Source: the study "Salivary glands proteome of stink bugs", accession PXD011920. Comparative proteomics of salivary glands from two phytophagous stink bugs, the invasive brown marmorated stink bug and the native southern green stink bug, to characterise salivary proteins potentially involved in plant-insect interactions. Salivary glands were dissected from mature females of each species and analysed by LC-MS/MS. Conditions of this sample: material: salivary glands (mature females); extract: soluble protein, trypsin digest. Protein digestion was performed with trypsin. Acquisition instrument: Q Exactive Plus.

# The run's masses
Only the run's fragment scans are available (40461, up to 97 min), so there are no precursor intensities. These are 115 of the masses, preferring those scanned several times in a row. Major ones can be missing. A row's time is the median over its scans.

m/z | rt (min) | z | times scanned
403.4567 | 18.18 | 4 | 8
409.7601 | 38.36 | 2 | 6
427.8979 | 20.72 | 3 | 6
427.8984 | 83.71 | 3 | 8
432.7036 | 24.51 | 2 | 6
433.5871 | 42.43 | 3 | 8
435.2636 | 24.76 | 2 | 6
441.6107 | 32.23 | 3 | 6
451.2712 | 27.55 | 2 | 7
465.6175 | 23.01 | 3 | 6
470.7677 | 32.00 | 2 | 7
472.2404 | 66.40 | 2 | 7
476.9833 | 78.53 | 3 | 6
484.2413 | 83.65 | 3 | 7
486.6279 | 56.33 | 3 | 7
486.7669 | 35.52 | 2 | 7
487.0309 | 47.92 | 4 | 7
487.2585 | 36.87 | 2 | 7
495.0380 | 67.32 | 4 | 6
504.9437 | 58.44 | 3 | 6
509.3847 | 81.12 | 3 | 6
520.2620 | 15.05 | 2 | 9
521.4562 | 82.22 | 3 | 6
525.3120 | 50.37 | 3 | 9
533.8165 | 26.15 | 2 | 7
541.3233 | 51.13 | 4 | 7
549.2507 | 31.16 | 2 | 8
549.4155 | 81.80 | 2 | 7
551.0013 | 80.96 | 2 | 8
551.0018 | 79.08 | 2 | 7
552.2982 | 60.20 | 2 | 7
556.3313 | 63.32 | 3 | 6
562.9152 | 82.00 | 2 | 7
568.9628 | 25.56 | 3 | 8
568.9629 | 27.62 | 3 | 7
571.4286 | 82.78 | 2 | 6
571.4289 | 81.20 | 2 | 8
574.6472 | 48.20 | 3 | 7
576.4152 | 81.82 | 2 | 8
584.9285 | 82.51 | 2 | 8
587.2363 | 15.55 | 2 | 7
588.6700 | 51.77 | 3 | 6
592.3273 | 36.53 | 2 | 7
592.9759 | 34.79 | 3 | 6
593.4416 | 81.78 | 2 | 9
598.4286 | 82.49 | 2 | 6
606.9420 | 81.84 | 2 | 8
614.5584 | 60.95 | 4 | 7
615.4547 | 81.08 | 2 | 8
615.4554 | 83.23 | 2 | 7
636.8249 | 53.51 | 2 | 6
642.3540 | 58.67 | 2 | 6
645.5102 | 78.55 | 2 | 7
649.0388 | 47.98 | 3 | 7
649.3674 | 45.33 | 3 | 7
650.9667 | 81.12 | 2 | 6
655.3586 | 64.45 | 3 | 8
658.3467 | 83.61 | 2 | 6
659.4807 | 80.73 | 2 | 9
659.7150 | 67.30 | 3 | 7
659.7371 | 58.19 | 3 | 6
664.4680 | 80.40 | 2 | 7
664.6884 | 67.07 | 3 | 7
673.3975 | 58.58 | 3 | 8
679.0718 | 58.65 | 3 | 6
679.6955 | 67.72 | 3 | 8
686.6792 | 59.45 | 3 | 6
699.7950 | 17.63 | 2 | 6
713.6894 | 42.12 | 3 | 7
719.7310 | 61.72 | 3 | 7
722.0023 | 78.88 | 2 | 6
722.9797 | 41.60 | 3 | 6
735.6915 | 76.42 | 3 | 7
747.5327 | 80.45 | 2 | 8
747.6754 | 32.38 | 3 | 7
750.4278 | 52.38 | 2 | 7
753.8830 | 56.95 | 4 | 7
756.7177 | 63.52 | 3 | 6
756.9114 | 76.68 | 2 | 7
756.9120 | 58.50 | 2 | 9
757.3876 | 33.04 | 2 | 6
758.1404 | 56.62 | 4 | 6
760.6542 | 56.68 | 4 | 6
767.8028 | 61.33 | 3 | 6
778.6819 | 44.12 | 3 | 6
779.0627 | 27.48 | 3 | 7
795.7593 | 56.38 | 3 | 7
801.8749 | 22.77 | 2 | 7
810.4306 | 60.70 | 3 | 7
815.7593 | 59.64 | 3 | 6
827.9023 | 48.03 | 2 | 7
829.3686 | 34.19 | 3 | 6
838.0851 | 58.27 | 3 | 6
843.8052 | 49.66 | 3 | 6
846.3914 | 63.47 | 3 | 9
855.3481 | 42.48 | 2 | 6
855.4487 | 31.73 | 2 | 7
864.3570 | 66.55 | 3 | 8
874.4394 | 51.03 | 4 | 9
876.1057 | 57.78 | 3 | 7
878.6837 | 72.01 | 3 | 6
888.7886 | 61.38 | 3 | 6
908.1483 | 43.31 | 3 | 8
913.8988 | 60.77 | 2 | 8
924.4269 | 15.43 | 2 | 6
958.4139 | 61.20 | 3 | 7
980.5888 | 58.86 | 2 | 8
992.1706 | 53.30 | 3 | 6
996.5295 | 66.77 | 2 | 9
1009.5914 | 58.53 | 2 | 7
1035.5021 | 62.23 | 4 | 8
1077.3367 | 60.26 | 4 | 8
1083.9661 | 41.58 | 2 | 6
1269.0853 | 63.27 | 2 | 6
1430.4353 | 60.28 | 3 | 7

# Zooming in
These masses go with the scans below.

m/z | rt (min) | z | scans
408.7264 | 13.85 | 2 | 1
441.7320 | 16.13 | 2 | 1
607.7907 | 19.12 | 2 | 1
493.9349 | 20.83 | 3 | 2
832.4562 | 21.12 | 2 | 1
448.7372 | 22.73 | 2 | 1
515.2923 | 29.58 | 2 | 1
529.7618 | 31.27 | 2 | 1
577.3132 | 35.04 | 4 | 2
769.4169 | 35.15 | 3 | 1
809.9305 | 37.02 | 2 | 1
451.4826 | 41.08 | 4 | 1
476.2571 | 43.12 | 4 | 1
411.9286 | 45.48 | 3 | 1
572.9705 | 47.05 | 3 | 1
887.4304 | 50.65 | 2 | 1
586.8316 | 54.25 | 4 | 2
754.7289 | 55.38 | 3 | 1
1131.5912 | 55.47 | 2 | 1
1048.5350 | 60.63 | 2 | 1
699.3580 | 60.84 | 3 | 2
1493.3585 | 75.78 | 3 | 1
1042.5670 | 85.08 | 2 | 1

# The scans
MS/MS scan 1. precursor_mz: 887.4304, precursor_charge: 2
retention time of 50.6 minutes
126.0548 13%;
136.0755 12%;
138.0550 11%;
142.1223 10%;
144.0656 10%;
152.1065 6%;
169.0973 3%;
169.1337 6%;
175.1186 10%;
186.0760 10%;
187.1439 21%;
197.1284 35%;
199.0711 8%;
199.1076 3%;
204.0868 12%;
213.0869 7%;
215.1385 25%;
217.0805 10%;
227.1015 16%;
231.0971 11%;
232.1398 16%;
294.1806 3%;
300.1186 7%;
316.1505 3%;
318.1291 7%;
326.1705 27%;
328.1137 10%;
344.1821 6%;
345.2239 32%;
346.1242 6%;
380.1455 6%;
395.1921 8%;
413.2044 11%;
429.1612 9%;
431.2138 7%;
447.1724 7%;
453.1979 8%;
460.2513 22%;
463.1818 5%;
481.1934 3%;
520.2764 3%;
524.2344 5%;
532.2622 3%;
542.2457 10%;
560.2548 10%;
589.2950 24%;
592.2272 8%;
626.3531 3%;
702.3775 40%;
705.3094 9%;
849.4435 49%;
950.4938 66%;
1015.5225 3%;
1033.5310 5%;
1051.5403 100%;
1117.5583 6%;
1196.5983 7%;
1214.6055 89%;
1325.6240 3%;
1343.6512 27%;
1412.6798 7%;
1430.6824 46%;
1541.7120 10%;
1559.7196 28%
Peak assignments: y1 = 175.1186, y2 = 232.1398, y3 = 345.2239, y4 = 460.2513, y5 = 589.2950, y6 = 702.3775, y7 = 849.4435, y8 = 950.4938, y9 = 1051.5403, y10 = 1214.6055, y11 = 1343.6512, y12 = 1430.6824, y13 = 1559.7196, b2 = 215.1385, b3 = 344.1821, b4 = 431.2138, b5 = 560.2548, y9-H2O = 1033.5310, y10-H2O = 1196.5983, y11-H2O = 1325.6240, y12-H2O = 1412.6798, y13-H2O = 1541.7120, b2-H2O = 197.1284, b3-H2O = 326.1705, b4-H2O = 413.2044, b5-H2O = 542.2457, b6-H2O = 705.3094, a2 = 187.1439, a5 = 532.2622, internal ES-H2O = 199.0711, internal TE-H2O = 213.0869, internal ES = 217.0805, internal TE = 231.0971, internal TES-H2O = 300.1186, internal TES = 318.1291, internal ESE-H2O = 328.1137, internal ESE = 346.1242, internal SEY = 380.1455, internal TESE = 447.1724, internal SEYT = 481.1934, imm Y = 136.0755
Proposed peptides: {"LTESEYTTFLEDLGR": "99%"}

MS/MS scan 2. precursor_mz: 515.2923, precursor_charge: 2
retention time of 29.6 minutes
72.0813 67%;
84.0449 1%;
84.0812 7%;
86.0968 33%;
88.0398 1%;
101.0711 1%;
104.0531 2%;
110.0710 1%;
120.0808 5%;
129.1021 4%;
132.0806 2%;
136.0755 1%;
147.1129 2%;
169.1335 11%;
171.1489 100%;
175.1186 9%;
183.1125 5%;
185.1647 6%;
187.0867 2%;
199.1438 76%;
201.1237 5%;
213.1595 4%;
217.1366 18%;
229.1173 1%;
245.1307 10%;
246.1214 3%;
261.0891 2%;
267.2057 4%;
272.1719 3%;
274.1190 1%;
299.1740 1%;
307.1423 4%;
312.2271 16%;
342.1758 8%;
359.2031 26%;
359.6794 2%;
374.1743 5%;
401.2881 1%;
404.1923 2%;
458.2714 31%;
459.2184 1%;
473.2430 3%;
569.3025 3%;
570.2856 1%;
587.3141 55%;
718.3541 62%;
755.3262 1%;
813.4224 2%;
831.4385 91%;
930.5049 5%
Peak assignments: y1 = 175.1186, y3 = 359.2031, y4 = 458.2714, y5 = 587.3141, y6 = 718.3541, y6^2+ = 359.6794, y7 = 831.4385, y8 = 930.5049, b2 = 199.1438, b3 = 312.2271, y3-NH3 = 342.1758, y5-H2O = 569.3025, y5-NH3 = 570.2856, y7-H2O = 813.4224, a2 = 171.1489, internal VL-CO = 185.1647, internal EV-CO = 201.1237, internal VL = 213.1595, internal LM-CO = 217.1366, internal EV = 229.1173, internal LM = 245.1307, internal ME = 261.0891, internal LME = 374.1743, internal VLME = 473.2430, imm V = 72.0813, imm E-H2O = 84.0449, imm L/I = 86.0968, imm M = 104.0531
Proposed peptides: {"VVLMEVPSR": "99%"}

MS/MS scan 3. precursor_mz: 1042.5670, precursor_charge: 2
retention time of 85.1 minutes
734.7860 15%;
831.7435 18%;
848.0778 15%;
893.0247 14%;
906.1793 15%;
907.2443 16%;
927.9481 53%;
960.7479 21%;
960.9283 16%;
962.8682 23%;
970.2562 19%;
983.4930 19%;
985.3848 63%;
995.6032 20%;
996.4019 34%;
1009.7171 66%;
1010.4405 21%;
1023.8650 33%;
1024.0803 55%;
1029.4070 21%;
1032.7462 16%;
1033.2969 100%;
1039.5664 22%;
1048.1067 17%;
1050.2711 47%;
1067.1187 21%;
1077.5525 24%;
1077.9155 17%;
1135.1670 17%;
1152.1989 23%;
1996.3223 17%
Peak assignments: no assignments
Proposed peptides: no peptide assigned

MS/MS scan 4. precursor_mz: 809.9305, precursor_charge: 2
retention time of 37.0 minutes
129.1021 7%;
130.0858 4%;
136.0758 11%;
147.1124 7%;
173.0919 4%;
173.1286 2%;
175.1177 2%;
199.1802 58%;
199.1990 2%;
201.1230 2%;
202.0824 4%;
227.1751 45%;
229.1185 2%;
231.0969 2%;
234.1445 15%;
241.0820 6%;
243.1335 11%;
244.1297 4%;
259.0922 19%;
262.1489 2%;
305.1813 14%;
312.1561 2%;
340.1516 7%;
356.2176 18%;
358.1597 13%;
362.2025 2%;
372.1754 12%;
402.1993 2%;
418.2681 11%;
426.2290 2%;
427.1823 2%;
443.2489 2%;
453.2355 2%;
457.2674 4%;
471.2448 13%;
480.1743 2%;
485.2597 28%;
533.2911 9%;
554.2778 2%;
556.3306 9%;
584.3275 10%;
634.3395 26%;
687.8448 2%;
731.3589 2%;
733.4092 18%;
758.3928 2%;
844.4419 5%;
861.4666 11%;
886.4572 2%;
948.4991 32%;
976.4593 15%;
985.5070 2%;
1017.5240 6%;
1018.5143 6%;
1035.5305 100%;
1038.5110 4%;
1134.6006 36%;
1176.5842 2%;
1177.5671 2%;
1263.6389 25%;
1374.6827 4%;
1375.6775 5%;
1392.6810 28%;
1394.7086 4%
Peak assignments: y1 = 147.1124, y2 = 234.1445, y3 = 305.1813, y4 = 418.2681, y5 = 533.2911, y6 = 634.3395, y7 = 733.4092, y8 = 861.4666, y9 = 948.4991, y10 = 1035.5305, y11 = 1134.6006, y12 = 1263.6389, y13 = 1392.6810, b2 = 227.1751, b3 = 356.2176, b4 = 485.2597, b5 = 584.3275, b7 = 758.3928, b8 = 886.4572, y1-H2O = 129.1021, y1-NH3 = 130.0858, y8-NH3 = 844.4419, y10-H2O = 1017.5240, y13-H2O = 1374.6827, y13-H2O^2+ = 687.8448, a2 = 199.1802, a4 = 457.2674, a5 = 556.3306, internal VT-CO = 173.1286, internal VT = 201.1230, internal EV = 229.1185, internal EE-CO = 231.0969, internal EE-H2O = 241.0820, internal LE = 243.1335, internal EE = 259.0922, internal EEV-H2O = 340.1516, internal EEV = 358.1597, internal LEE = 372.1754, internal VSSQ = 402.1993, internal LEEV = 471.2448, y13-H2O M+1 = 1375.6775
Proposed peptides: {"LLEEVSSQVTDLASK": "99%"}

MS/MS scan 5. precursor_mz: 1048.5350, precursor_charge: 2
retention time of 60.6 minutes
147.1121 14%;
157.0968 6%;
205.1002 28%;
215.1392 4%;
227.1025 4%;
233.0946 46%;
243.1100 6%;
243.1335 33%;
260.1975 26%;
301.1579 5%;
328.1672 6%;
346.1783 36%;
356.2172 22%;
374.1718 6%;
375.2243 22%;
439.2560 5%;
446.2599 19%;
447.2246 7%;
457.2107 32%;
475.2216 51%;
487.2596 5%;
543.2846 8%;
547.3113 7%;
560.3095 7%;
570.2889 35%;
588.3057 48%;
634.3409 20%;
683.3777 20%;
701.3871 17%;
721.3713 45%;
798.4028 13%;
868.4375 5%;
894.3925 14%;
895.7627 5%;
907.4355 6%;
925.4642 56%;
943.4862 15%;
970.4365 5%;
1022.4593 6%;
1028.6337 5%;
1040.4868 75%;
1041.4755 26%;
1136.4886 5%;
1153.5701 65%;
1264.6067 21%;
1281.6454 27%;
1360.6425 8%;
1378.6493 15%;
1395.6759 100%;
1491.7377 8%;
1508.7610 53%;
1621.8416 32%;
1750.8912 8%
Peak assignments: y1 = 147.1121, y2 = 260.1975, y3 = 375.2243, y4 = 446.2599, y5 = 547.3113, y6 = 634.3409, y7 = 721.3713, y8 = 868.4375, y9 = 925.4642, y10 = 1040.4868, y11 = 1153.5701, y12 = 1281.6454, y13 = 1395.6759, y14 = 1508.7610, y15 = 1621.8416, y16 = 1750.8912, b2 = 233.0946, b3 = 346.1783, b4 = 475.2216, b5 = 588.3057, b6 = 701.3871, b8 = 943.4862, y12-NH3 = 1264.6067, y13-NH3 = 1378.6493, y14-NH3 = 1491.7377, b3-H2O = 328.1672, b4-H2O = 457.2107, b5-H2O = 570.2889, b6-H2O = 683.3777, b7-NH3 = 798.4028, a2 = 205.1002, a4 = 447.2246, a5 = 560.3095, internal LE-CO = 215.1392, internal NQ = 243.1100, internal LE = 243.1335, internal LEL = 356.2172, internal MLE = 374.1718, internal MLEL = 487.2596
Proposed peptides: {"TMLELLNQLDGFSSTADIK": "99%"}

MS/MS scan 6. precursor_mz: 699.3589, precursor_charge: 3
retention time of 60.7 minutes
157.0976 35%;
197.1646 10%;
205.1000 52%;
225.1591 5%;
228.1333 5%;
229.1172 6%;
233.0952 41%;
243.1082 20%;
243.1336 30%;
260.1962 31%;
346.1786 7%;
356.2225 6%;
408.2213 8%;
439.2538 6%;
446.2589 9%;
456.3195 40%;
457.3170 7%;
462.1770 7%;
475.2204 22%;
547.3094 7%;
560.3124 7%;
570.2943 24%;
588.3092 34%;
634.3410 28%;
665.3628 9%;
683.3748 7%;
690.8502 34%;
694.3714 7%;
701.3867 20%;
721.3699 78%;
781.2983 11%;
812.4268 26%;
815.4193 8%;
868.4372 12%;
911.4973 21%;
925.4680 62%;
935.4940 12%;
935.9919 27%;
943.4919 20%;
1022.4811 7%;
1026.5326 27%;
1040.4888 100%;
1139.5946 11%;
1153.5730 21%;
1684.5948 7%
Same neutral mass as scan 5, in a different charge state and at about the same time. Shared peaks include that scan's y4, y5, y6, y7, y8, y9, y10 and y11.
Peak assignments: y2 = 260.1962, y4 = 446.2589, y5 = 547.3094, y6 = 634.3410, y7 = 721.3699, y8 = 868.4372, y9 = 925.4680, y10 = 1040.4888, y11 = 1153.5730, b2 = 233.0952, b3 = 346.1786, b4 = 475.2204, b5 = 588.3092, b6 = 701.3867, b8 = 943.4919, y10-H2O = 1022.4811, b5-H2O = 570.2943, b6-H2O = 683.3748, a2 = 205.1000, a5 = 560.3124, internal LN = 228.1333, internal LD = 229.1172, internal NQ = 243.1082, internal LE = 243.1336
Proposed peptides: {"TMLELLNQLDGFSSTADIK": "99%"}

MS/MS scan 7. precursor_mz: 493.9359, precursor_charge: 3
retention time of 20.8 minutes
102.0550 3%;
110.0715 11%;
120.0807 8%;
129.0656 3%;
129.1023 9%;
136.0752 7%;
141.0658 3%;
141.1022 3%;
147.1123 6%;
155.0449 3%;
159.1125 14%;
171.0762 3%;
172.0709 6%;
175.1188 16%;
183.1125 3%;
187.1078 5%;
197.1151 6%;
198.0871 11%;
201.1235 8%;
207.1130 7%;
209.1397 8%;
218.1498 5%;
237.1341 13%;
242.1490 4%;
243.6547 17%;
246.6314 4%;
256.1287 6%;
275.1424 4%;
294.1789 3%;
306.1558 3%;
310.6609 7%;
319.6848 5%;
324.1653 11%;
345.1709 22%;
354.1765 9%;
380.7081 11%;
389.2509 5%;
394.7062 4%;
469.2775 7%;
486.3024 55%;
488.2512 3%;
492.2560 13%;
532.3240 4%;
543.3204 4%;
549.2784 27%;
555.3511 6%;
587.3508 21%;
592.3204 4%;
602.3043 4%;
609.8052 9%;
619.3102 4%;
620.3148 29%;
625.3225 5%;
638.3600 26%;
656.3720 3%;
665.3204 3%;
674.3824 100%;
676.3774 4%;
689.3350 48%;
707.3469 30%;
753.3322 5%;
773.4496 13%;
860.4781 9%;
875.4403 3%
Peak assignments: y1 = 175.1188, y3 = 389.2509, y4 = 486.3024, y4^2+ = 243.6547, y5 = 587.3508, y5^2+ = 294.1789, y6 = 674.3824, y7 = 773.4496, y8 = 860.4781, b2 = 237.1341, b3 = 324.1653, b5 = 492.2560, b5^2+ = 246.6314, b6 = 549.2784, b6^2+ = 275.1424, b7 = 620.3148, b7^2+ = 310.6609, b8 = 707.3469, b8^2+ = 354.1765, y4-NH3 = 469.2775, y6-H2O = 656.3720, b3-H2O = 306.1558, b7-H2O = 602.3043, b8-H2O = 689.3350, b8-H2O^2+ = 345.1709, b9-H2O^2+ = 394.7062, b10-H2O = 875.4403, a2 = 209.1397, a7 = 592.3204, internal AG = 129.0656, internal VS-CO = 159.1125, internal VS = 187.1078, internal SPA = 256.1287, imm H = 110.0715
Proposed peptides: {"HVSPAGASVSTPLTR": "99%"}

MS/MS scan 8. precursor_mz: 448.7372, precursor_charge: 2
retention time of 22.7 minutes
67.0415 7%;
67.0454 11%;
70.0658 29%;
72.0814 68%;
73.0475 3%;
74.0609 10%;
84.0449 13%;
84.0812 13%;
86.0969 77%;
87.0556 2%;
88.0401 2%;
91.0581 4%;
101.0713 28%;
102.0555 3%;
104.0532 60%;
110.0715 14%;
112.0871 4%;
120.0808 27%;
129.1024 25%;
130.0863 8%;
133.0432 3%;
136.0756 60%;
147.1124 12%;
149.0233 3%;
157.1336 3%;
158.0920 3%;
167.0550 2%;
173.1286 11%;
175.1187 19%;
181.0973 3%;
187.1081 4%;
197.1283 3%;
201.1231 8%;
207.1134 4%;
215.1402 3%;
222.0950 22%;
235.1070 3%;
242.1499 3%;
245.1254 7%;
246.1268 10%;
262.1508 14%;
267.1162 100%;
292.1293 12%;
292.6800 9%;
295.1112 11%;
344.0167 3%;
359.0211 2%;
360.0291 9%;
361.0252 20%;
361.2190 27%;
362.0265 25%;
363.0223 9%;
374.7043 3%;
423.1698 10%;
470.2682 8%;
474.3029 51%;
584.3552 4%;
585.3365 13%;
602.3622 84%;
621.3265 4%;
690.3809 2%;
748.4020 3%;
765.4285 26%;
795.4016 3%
Peak assignments: y1 = 175.1187, y2 = 262.1508, y3 = 361.2190, y4 = 474.3029, y5 = 602.3622, y6 = 765.4285, b2 = 295.1112, b3 = 423.1698, y1-NH3 = 158.0920, y2-NH3 = 245.1254, y5-H2O = 584.3552, y5-NH3 = 585.3365, y5-H2O^2+ = 292.6800, y6-NH3 = 748.4020, y6-NH3^2+ = 374.7043, a2 = 267.1162, internal VS = 187.1081, internal QL = 242.1499, internal YQ = 292.1293, imm V = 72.0814, imm Q-NH3 = 84.0449, imm L/I = 86.0969, imm Q = 101.0713, imm M = 104.0532, imm R-NH3 = 112.0871, imm Y = 136.0756
Proposed peptides: {"MYQLVSR": "99%"}

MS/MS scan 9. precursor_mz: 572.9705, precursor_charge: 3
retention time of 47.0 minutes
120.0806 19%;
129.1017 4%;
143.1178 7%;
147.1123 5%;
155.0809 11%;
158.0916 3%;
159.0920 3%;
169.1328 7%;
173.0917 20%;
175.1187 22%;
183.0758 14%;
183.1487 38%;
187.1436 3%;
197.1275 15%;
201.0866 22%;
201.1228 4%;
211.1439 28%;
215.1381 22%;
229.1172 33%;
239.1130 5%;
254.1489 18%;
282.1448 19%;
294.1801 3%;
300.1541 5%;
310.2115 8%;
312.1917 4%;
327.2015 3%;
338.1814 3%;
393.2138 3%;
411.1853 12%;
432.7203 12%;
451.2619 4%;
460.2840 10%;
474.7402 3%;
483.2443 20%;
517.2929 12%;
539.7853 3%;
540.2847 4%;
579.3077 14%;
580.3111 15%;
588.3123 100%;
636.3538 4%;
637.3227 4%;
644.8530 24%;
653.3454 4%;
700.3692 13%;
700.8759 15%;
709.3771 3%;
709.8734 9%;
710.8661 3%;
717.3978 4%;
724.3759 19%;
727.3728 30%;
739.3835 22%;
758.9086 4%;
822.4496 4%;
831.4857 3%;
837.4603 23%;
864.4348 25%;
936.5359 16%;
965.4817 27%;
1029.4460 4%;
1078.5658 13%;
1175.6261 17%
Peak assignments: y1 = 175.1187, y2 = 338.1814, y3 = 451.2619, y4 = 580.3111, y5 = 727.3728, y6 = 864.4348, y6^2+ = 432.7203, y7 = 965.4817, y7^2+ = 483.2443, y8 = 1078.5658, y8^2+ = 539.7853, y9 = 1175.6261, y9^2+ = 588.3123, y10^2+ = 644.8530, y11^2+ = 709.3771, y12^2+ = 758.9086, b2 = 201.0866, b3 = 300.1541, y1-NH3 = 158.0916, y9-H2O^2+ = 579.3077, y11-H2O^2+ = 700.3692, b2-H2O = 183.0758, b3-H2O = 282.1448, b4-H2O = 411.1853, a2 = 173.0917, internal LP-CO = 183.1487, internal LT-CO = 187.1436, internal LT-H2O = 197.1275, internal VE-CO = 201.1228, internal LP = 211.1439, internal LT = 215.1381, internal VE = 229.1172, internal TH = 239.1130, internal PLT-H2O = 294.1801, internal PLT = 312.1917, imm F = 120.0806, y8^2+ M+1 = 540.2847, y11-H2O^2+ M+1 = 700.8759
Proposed peptides: {"EAVELPLTHFELYR": "99%"}

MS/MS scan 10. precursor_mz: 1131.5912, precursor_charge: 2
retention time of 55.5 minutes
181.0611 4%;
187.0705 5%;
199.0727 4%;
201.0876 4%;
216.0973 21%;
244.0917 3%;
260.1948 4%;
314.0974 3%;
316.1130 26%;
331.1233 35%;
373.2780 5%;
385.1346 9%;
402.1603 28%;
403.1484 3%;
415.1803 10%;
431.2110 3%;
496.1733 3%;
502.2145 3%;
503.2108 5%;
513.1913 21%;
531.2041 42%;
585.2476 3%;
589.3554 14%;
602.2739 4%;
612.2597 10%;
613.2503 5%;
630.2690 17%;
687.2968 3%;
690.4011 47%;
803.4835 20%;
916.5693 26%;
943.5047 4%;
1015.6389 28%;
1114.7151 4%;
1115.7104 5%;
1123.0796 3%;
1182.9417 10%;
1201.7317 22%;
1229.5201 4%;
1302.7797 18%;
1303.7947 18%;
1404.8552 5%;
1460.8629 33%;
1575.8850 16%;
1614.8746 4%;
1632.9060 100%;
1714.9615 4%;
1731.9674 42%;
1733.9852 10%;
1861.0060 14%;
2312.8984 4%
Peak assignments: y2 = 260.1948, y3 = 373.2780, y5 = 589.3554, y6 = 690.4011, y7 = 803.4835, y8 = 916.5693, y9 = 1015.6389, y10 = 1114.7151, y11 = 1201.7317, y12 = 1302.7797, y14 = 1460.8629, y15 = 1575.8850, y16 = 1632.9060, y17 = 1731.9674, y18 = 1861.0060, b2 = 216.0973, b3 = 331.1233, b4 = 402.1603, b5 = 531.2041, b6 = 630.2690, b7 = 687.2968, y16-H2O = 1614.8746, y17-NH3 = 1714.9615, b2-NH3 = 199.0727, b3-NH3 = 314.0974, b4-NH3 = 385.1346, b5-H2O = 513.1913, b6-H2O = 612.2597, b6-NH3 = 613.2503, b13-H2O = 1229.5201, a5 = 503.2108, a6 = 602.2739, precursor-NH3^2+ = 1123.0796, internal DA = 187.0705, internal AE = 201.0876, internal QD = 244.0917, internal DAE = 316.1130, internal DAEV = 415.1803, internal ITSE = 431.2110, y10 M+1 = 1115.7104
Proposed peptides: {"SQDAEVGDGTTSVVLITSEILK": "99%"}

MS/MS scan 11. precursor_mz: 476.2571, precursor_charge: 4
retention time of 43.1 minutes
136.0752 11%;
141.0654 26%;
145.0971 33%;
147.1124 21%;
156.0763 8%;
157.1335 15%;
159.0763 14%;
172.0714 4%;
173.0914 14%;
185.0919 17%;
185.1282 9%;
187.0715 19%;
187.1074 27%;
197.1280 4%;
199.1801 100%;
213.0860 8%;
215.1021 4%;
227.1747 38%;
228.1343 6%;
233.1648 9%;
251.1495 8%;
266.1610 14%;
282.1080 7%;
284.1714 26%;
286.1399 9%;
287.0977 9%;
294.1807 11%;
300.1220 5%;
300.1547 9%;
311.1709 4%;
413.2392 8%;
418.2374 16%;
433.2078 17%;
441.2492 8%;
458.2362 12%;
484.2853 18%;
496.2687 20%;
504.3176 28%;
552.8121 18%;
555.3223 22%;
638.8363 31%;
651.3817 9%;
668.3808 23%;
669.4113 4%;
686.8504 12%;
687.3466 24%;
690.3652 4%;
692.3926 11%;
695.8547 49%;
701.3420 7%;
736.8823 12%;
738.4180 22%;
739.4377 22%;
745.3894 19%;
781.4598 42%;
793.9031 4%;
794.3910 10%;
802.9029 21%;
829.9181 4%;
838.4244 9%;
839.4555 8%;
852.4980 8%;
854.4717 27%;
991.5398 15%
Peak assignments: y1 = 147.1124, y2 = 284.1714, y4 = 484.2853, y5 = 555.3223, y7 = 739.4377, y8 = 854.4717, y9 = 991.5398, y9^2+ = 496.2687, y10^2+ = 552.8121, y12^2+ = 638.8363, y13^2+ = 695.8547, y14^2+ = 745.3894, y15^2+ = 802.9029, y16^2+ = 838.4244, b2 = 227.1747, b4 = 413.2392, y2-H2O = 266.1610, y6-NH3 = 651.3817, y13-H2O^2+ = 686.8504, y13-NH3^2+ = 687.3466, y14-NH3^2+ = 736.8823, y15-H2O^2+ = 793.9031, y15-NH3^2+ = 794.3910, a2 = 199.1801, internal AS-H2O = 141.0654, internal LA-CO = 157.1335, internal AS = 159.0763, internal NG = 172.0714, internal LA = 185.1282, internal AD = 187.0715, internal DV-CO = 187.1074, internal DV = 215.1021, internal LH = 251.1495, internal ADV = 286.1399, internal NGD = 287.0977, internal LAD = 300.1547
Proposed peptides: {"LLADVNGDLHDALASLHK": "99%"}

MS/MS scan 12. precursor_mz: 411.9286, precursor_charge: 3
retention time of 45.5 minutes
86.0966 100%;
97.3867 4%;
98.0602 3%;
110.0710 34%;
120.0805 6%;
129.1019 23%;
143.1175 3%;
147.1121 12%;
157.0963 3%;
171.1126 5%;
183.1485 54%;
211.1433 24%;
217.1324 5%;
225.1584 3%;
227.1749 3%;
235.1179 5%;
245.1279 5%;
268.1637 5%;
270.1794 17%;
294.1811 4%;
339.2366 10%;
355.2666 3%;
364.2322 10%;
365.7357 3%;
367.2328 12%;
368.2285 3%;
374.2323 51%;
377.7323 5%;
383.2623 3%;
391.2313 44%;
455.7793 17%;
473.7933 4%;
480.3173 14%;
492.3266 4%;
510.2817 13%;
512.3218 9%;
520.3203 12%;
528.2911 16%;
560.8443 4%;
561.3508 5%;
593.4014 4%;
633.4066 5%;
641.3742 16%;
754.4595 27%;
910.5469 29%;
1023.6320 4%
Peak assignments: y1 = 147.1121, y2 = 294.1811, y3 = 391.2313, y4 = 528.2911, y5 = 641.3742, y6 = 754.4595, y6^2+ = 377.7323, y8 = 910.5469, y8^2+ = 455.7793, y9 = 1023.6320, y9^2+ = 512.3218, y10^2+ = 560.8443, y10^3+ = 374.2323, b2 = 211.1433, b5 = 480.3173, b6 = 593.4014, y1-H2O = 129.1019, y4-H2O = 510.2817, a2 = 183.1485, internal LG-CO = 143.1175, internal GV = 157.0963, internal LG = 171.1126, internal PF-CO = 217.1324, internal LI = 227.1749, internal HP = 235.1179, internal PF = 245.1279, internal PLG = 268.1637, internal LGV = 270.1794, internal LIH = 364.2322, internal PLGV = 367.2328, internal LGVL = 383.2623, imm L/I = 86.0966, imm H = 110.0710, imm F = 120.0805, y10^2+ M+1 = 561.3508
Proposed peptides: {"LPLGVLIHPFK": "99%"}

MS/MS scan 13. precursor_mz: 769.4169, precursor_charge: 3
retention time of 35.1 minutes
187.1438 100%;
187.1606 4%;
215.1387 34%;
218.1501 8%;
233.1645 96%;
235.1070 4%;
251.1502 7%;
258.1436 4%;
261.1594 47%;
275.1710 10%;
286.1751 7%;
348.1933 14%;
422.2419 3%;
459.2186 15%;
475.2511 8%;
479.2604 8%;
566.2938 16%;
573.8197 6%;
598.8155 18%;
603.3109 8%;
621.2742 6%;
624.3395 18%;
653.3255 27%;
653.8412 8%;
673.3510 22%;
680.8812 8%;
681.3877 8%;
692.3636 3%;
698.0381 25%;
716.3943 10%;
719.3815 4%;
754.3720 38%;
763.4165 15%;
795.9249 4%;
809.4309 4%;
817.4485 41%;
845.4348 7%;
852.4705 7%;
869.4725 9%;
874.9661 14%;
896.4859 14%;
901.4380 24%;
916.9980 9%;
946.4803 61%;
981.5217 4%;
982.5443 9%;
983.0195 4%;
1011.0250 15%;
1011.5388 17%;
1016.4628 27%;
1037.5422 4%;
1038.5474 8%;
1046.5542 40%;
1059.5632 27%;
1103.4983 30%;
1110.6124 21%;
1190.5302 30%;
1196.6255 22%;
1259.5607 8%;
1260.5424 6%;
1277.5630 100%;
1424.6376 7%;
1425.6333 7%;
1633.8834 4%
Peak assignments: y2 = 218.1501, y4 = 475.2511, y5 = 603.3109, y6 = 716.3943, y7 = 845.4348, y8 = 946.4803, y9 = 1059.5632, y10 = 1196.6255, y10^2+ = 598.8155, y12^2+ = 719.3815, y14 = 1633.8834, y14^2+ = 817.4485, y15^2+ = 874.9661, y18^2+ = 1011.0250, y19^2+ = 1046.5542, y19^3+ = 698.0381, b2 = 215.1387, b3 = 286.1751, b7 = 673.3510, b9 = 869.4725, b10 = 982.5443, b11 = 1110.6124, b12^2+ = 624.3395, b13^2+ = 680.8812, b15^2+ = 795.9249, b16^2+ = 852.4705, y11-H2O^2+ = 653.8412, y19-H2O^2+ = 1037.5422, a2 = 187.1438, precursor-H2O^3+ = 763.4165, internal HL = 251.1502, b13^2+ M+1 = 681.3877
Proposed peptides: {"TIAGSKDPVLQHLTELQEQAK": "99%"}

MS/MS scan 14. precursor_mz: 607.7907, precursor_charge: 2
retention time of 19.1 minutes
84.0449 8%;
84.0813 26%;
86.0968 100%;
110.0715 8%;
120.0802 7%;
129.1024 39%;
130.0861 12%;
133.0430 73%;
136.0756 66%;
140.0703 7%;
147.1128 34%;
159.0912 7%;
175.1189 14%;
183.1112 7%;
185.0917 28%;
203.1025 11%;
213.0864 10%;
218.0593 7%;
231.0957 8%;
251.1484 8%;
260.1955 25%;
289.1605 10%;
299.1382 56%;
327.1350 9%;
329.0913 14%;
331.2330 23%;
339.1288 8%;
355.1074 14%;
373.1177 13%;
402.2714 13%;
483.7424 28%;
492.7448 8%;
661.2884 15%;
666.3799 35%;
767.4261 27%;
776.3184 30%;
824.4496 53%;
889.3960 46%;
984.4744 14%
Peak assignments: y1 = 147.1128, y2 = 260.1955, y3 = 331.2330, y4 = 402.2714, y6 = 666.3799, y7 = 767.4261, y8 = 824.4496, y9 = 984.4744, y9^2+ = 492.7448, b2 = 231.0957, y1-H2O = 129.1024, y1-NH3 = 130.0861, y9-H2O^2+ = 483.7424, b2-H2O = 213.0864, b3-H2O = 373.1177, a2 = 203.1025, internal C(+57.02)G = 218.0593, imm E-H2O = 84.0449, imm K-NH3 = 84.0813, imm L/I = 86.0968, imm C(cam) = 133.0430, imm Y = 136.0756
Proposed peptides: {"ETC(+57.02)GTTYAALK": "99%"}

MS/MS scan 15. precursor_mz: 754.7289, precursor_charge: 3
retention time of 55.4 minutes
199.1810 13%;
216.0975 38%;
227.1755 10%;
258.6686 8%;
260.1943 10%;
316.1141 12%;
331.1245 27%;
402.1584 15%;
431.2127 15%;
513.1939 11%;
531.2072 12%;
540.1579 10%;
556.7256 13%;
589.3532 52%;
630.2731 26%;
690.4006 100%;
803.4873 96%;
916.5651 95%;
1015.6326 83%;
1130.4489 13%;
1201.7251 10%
Same neutral mass as scan 10, in a different charge state and at about the same time. Shared peaks include that scan's b6, y2, y5, y6, y7, y8, y9 and y11.
Peak assignments: y2 = 260.1943, y5 = 589.3532, y6 = 690.4006, y7 = 803.4873, y8 = 916.5651, y9 = 1015.6326, y11 = 1201.7251, b2 = 216.0975, b3 = 331.1245, b4 = 402.1584, b5 = 531.2072, b6 = 630.2731, b5-H2O = 513.1939, b12-H2O = 1130.4489, internal LI-CO = 199.1810, internal LI = 227.1755, internal DAE = 316.1141, internal ITSE = 431.2127
Proposed peptides: {"SQDAEVGDGTTSVVLITSEILK": "99%"}

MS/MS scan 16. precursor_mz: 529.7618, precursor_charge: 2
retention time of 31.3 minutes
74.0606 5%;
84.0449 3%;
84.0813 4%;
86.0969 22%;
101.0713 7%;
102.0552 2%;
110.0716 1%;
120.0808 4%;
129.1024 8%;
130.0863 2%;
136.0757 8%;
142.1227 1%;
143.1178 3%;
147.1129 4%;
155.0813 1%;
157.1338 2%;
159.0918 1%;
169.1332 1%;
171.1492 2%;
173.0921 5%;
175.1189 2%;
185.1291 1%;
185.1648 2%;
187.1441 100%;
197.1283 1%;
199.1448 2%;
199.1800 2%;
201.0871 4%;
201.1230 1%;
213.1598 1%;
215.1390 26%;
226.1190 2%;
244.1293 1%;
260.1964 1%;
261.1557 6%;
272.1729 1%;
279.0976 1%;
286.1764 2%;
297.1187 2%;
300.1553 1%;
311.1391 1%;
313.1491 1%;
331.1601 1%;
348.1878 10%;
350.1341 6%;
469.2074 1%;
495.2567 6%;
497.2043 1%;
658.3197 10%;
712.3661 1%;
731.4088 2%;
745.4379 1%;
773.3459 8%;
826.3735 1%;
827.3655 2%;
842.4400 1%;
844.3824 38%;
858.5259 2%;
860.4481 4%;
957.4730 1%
Peak assignments: y1 = 147.1129, y2 = 261.1557, y3 = 348.1878, y4 = 495.2567, y5 = 658.3197, y6 = 773.3459, y7 = 844.3824, y8 = 957.4730, b2 = 215.1390, b3 = 286.1764, y1-H2O = 129.1024, y1-NH3 = 130.0863, y2-NH3 = 244.1293, y3-NH3 = 331.1601, y7-H2O = 826.3735, b2-H2O = 197.1283, a1 = 74.0606, a2 = 187.1441, internal LA-CO = 157.1338, internal LA = 185.1291, internal DY = 279.0976, internal LAD = 300.1553, internal YF = 311.1391, internal ADY = 350.1341, internal ADYF = 497.2043, imm K-NH3 = 84.0813, imm L/I = 86.0969, imm F = 120.0808, imm Y = 136.0757
Proposed peptides: {"TLADYFSNK": "99%"}

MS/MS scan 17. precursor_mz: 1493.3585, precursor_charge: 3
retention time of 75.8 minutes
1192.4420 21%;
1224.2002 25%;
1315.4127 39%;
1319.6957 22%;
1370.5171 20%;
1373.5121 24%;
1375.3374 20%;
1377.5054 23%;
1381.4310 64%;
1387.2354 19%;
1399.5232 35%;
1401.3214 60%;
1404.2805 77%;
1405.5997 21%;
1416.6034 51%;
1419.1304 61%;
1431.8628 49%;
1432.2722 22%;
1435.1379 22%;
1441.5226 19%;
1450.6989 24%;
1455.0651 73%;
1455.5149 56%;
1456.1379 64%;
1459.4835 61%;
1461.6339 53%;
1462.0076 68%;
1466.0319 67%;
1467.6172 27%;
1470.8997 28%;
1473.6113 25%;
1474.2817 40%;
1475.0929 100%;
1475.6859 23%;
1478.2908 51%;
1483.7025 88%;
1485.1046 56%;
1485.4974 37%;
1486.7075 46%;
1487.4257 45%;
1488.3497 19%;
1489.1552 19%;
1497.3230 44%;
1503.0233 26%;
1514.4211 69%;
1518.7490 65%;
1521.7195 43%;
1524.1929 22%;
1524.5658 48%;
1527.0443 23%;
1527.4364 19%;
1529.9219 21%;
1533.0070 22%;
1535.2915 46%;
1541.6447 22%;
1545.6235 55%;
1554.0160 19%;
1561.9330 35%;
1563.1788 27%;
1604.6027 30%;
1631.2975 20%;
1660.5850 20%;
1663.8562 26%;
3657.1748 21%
Peak assignments: no assignments
Proposed peptides: unidentified

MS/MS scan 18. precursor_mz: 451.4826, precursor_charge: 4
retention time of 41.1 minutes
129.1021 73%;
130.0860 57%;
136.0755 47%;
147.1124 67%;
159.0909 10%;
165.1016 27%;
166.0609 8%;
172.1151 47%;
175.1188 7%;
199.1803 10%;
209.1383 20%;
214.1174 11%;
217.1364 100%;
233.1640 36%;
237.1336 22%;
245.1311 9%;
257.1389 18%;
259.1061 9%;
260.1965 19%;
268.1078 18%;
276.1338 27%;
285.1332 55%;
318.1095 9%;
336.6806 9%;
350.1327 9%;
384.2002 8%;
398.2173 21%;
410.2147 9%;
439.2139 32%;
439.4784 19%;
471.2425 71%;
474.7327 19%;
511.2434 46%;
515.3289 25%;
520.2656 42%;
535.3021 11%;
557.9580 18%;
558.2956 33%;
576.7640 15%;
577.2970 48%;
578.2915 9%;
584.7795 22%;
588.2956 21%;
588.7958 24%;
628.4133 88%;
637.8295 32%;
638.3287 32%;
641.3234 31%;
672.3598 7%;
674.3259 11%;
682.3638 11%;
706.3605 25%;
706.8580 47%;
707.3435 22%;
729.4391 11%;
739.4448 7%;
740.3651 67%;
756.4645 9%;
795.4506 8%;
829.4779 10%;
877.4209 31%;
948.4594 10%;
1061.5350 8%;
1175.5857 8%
Peak assignments: y1 = 147.1124, y2 = 260.1965, y5 = 577.2970, y6 = 740.3651, y7 = 877.4209, y7^2+ = 439.2139, y8 = 948.4594, y8^2+ = 474.7327, y9 = 1061.5350, y10 = 1175.5857, y10^2+ = 588.2956, y11^2+ = 637.8295, y12^2+ = 706.3605, y12^3+ = 471.2425, y13^3+ = 520.2656, y14^3+ = 557.9580, b2 = 245.1311, y1-H2O = 129.1021, y1-NH3 = 130.0860, b4-H2O = 511.2434, a2 = 217.1364, internal HV-CO = 209.1383, internal VN = 214.1174, internal HV = 237.1336, internal FH-CO = 257.1389, internal FH = 285.1332, internal GEM = 318.1095, internal YGE = 350.1327, internal FHV = 384.2002, internal LFH = 398.2173, imm Y = 136.0755, y14^3+ M+1 = 558.2956, y10^2+ M+1 = 588.7958, y11^2+ M+1 = 638.3287
Proposed peptides: {"MLFHVNLAHYGEMIK": "99%"}

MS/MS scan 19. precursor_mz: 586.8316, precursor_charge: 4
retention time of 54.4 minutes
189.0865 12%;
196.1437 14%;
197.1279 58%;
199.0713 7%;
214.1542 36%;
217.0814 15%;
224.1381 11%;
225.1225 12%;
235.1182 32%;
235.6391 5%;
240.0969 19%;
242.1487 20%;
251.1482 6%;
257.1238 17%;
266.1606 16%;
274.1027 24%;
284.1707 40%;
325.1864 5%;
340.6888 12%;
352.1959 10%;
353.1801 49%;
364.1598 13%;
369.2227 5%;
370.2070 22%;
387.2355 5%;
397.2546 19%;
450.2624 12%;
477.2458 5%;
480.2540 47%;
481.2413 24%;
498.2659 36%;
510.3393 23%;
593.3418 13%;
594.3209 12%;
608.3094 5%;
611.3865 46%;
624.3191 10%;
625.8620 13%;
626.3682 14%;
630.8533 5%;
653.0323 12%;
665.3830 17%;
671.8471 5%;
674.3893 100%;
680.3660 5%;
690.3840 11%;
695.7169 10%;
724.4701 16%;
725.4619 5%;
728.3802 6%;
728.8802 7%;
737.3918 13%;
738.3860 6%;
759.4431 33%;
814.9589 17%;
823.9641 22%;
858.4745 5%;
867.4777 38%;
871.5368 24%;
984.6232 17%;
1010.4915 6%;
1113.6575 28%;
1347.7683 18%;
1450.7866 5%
Peak assignments: y2 = 284.1707, y3 = 397.2546, y4 = 510.3393, y5 = 611.3865, y6 = 724.4701, y7 = 871.5368, y8 = 984.6232, y9 = 1113.6575, y10^2+ = 625.8620, y11 = 1347.7683, y11^2+ = 674.3893, y13^2+ = 759.4431, y14^2+ = 823.9641, b2 = 242.1487, b3 = 370.2070, b4 = 498.2659, b13^2+ = 737.3918, y2-H2O = 266.1606, y11-H2O^2+ = 665.3830, y14-H2O^2+ = 814.9589, b2-H2O = 224.1381, b2-NH3 = 225.1225, b3-H2O = 352.1959, b3-NH3 = 353.1801, b4-H2O = 480.2540, b4-NH3 = 481.2413, b5-H2O = 593.3418, b5-NH3 = 594.3209, b6-H2O = 680.3660, b12-H2O^2+ = 671.8471, b13-H2O^2+ = 728.3802, b13-NH3^2+ = 728.8802, a2 = 214.1542, internal SQ(+0.98)-CO = 189.0865, internal SQ(+0.98)-H2O = 199.0713, internal SQ(+0.98) = 217.0814, internal PH = 235.1182, internal LH = 251.1482, internal QQ = 257.1238, internal SQ(+0.98)G = 274.1027, internal PHE = 364.1598, internal LPHE = 477.2458, y10^2+ M+1 = 626.3682
Proposed peptides: {"QIQQLSQ(+0.98)GLPHELFLTLLHK": "99%"}

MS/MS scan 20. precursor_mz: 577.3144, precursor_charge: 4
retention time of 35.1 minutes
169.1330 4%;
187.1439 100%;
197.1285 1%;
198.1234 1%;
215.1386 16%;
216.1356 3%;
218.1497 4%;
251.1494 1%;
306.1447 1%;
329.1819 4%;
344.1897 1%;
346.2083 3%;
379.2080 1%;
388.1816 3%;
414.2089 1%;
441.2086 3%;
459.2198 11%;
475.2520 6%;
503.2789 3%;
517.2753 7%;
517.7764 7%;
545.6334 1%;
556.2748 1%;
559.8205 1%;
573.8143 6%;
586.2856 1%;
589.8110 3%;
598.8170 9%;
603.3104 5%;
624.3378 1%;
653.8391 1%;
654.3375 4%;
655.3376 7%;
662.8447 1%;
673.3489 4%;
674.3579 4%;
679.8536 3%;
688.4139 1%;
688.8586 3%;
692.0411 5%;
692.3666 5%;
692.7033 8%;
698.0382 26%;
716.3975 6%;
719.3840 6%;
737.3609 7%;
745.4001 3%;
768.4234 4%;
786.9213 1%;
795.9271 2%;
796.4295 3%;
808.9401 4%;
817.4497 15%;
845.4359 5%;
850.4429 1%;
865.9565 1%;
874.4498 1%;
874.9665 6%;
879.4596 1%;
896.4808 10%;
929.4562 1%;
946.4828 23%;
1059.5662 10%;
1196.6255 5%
The same neutral mass as scan 13, in a different charge state and at about the same time. The peaks in common include scan 13's y8, y9, y10, y10^2+, y12^2+, y14^2+, y15^2+ and y19^3+.
Peak assignments: y2 = 218.1497, y3 = 346.2083, y4 = 475.2520, y5 = 603.3104, y6 = 716.3975, y7 = 845.4359, y8 = 946.4828, y9 = 1059.5662, y10 = 1196.6255, y10^2+ = 598.8170, y11^2+ = 662.8447, y12^2+ = 719.3840, y14^2+ = 817.4497, y15^2+ = 874.9665, y18^3+ = 674.3579, y19^3+ = 698.0382, b2 = 215.1386, b7 = 673.3489, b12^2+ = 624.3378, b15^2+ = 795.9271, y3-NH3 = 329.1819, y5-NH3 = 586.2856, y8-NH3 = 929.4562, y10-H2O^2+ = 589.8110, y11-H2O^2+ = 653.8391, y14-NH3^2+ = 808.9401, y15-H2O^2+ = 865.9565, b2-H2O = 197.1285, b7-H2O = 655.3376, b15-H2O^2+ = 786.9213, a2 = 187.1439, internal SK-H2O = 198.1234, internal SK = 216.1356, internal HL = 251.1494, internal AGSK = 344.1897, internal LQH = 379.2080, internal GSKD = 388.1816, internal PVLQHL = 688.4139
Proposed peptides: {"TIAGSKDPVLQHLTELQEQAK": "99%"}

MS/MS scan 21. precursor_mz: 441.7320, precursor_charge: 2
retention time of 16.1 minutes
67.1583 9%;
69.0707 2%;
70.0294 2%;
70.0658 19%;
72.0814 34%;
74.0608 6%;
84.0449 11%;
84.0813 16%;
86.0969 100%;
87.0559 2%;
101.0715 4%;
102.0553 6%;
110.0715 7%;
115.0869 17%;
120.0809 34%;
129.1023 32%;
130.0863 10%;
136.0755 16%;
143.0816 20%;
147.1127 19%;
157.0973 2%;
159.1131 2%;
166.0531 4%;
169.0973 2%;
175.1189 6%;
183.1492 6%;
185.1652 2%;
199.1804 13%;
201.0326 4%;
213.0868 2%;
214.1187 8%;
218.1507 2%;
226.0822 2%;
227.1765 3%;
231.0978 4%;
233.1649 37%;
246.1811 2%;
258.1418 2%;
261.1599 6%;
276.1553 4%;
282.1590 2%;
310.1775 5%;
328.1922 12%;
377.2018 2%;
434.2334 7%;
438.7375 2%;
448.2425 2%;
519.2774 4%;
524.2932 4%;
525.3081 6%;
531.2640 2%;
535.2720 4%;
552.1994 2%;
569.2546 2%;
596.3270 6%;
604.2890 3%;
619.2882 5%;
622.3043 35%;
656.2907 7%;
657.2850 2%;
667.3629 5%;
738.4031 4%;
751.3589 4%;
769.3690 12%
Peak assignments: y1 = 147.1127, y2 = 276.1553, y3 = 377.2018, y4 = 448.2425, y5 = 535.2720, y6 = 622.3043, y7 = 769.3690, b2 = 261.1599, y1-H2O = 129.1023, y1-NH3 = 130.0863, y2-H2O = 258.1418, y6-H2O = 604.2890, y7-H2O = 751.3589, a2 = 233.1649, internal TE-H2O = 213.0868, internal TE = 231.0978, imm T = 74.0608, imm E-H2O = 84.0449, imm K-NH3 = 84.0813, imm L/I = 86.0969, imm E = 102.0553, imm F = 120.0809
Proposed peptides: {"LFSSATEK": "99%"}

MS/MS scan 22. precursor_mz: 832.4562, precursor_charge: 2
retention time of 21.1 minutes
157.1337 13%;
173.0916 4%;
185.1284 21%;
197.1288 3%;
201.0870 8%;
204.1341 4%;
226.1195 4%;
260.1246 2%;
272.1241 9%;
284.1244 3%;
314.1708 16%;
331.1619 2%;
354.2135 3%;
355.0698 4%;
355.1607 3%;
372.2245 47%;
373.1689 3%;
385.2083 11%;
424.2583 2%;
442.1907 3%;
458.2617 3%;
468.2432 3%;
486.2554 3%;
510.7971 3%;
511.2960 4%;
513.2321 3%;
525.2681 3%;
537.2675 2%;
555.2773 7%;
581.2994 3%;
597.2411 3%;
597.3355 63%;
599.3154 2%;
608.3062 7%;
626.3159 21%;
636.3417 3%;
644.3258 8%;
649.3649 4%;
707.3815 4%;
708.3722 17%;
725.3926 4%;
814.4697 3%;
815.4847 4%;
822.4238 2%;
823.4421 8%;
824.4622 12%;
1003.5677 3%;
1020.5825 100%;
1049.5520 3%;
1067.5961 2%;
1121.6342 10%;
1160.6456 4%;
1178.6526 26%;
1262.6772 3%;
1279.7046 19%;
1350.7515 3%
Peak assignments: y2 = 204.1341, y4 = 372.2245, y6 = 597.3355, y7 = 725.3926, y8 = 824.4622, y10 = 1020.5825, y10^2+ = 510.7971, y11 = 1121.6342, y12 = 1178.6526, y13 = 1279.7046, b2 = 185.1284, b3 = 314.1708, b4 = 385.2083, b5 = 486.2554, b7 = 644.3258, y4-H2O = 354.2135, y7-NH3 = 708.3722, y12-H2O = 1160.6456, y13-NH3 = 1262.6772, b5-H2O = 468.2432, b6-H2O = 525.2681, b7-H2O = 626.3159, a2 = 157.1337, a5 = 458.2617, precursor-H2O^2+ = 823.4421, internal AT = 173.0916, internal PV = 197.1288, internal AE = 201.0870, internal QP = 226.1195, internal TGT = 260.1246, internal AEA = 272.1241, internal ATGT = 331.1619, internal AEAT = 373.1689, internal PVVQ = 424.2583, internal PVVQPQ = 649.3649, y10^2+ M+1 = 511.2960
Proposed peptides: {"LAEATGTPVVQPQPAGK": "99%"}

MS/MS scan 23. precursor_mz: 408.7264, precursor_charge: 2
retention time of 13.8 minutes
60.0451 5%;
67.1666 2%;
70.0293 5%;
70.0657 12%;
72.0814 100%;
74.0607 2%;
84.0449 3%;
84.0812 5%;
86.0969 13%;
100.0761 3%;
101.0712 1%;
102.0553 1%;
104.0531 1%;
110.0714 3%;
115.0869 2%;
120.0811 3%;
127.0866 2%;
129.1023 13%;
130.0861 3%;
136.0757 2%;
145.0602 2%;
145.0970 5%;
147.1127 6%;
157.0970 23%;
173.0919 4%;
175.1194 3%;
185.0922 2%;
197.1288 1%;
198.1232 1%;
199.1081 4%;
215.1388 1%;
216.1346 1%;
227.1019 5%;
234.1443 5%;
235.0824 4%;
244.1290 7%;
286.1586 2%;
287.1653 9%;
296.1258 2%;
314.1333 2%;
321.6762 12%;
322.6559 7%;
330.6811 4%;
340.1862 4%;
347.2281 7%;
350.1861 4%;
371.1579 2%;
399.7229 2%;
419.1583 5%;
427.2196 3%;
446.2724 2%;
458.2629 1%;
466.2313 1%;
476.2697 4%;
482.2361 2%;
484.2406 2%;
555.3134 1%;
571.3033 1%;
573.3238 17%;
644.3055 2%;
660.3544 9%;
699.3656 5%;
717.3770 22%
Peak assignments: y1 = 147.1127, y2 = 234.1443, y3 = 347.2281, y4 = 476.2697, y5 = 573.3238, y5^2+ = 287.1653, y6 = 660.3544, y6^2+ = 330.6811, y7 = 717.3770, b2 = 157.0970, b3 = 244.1290, y1-NH3 = 130.0861, y4-H2O = 458.2629, y5-H2O = 555.3134, y6-H2O^2+ = 321.6762, y7-H2O = 699.3656, y7-H2O^2+ = 350.1861, a2 = 129.1023, a3 = 216.1346, precursor-H2O^2+ = 399.7229, internal GS = 145.0602, internal SP = 185.0922, internal PE-CO = 199.1081, internal PE = 227.1019, internal SPE-H2O = 296.1258, internal SPE = 314.1333, internal PEL = 340.1862, internal GSPE = 371.1579, internal SPEL = 427.2196, imm S = 60.0451, imm P = 70.0657, imm V = 72.0814, imm E-H2O = 84.0449, imm K-NH3 = 84.0812, imm L/I = 86.0969, imm E = 102.0553
Proposed peptides: {"VGSPELSK": "99%"}

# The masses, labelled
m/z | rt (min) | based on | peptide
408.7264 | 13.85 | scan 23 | VGSPELSK
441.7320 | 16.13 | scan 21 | LFSSATEK
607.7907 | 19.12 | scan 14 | ETC(+57.02)GTTYAALK
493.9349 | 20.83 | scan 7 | HVSPAGASVSTPLTR
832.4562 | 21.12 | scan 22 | LAEATGTPVVQPQPAGK
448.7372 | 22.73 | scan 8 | MYQLVSR
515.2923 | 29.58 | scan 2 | VVLMEVPSR
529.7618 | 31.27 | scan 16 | TLADYFSNK
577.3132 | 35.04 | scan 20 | TIAGSKDPVLQHLTELQEQAK
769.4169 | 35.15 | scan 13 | TIAGSKDPVLQHLTELQEQAK
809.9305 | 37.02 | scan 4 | LLEEVSSQVTDLASK
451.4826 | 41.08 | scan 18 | MLFHVNLAHYGEMIK
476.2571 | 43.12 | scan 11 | LLADVNGDLHDALASLHK
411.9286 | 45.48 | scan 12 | LPLGVLIHPFK
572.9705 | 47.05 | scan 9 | EAVELPLTHFELYR
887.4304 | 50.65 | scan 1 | LTESEYTTFLEDLGR
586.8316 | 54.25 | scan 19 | QIQQLSQ(+0.98)GLPHELFLTLLHK
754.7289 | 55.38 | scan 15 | SQDAEVGDGTTSVVLITSEILK
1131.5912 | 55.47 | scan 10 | SQDAEVGDGTTSVVLITSEILK
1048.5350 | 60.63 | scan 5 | TMLELLNQLDGFSSTADIK
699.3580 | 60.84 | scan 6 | TMLELLNQLDGFSSTADIK
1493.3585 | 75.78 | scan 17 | not assigned
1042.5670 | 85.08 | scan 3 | not assigned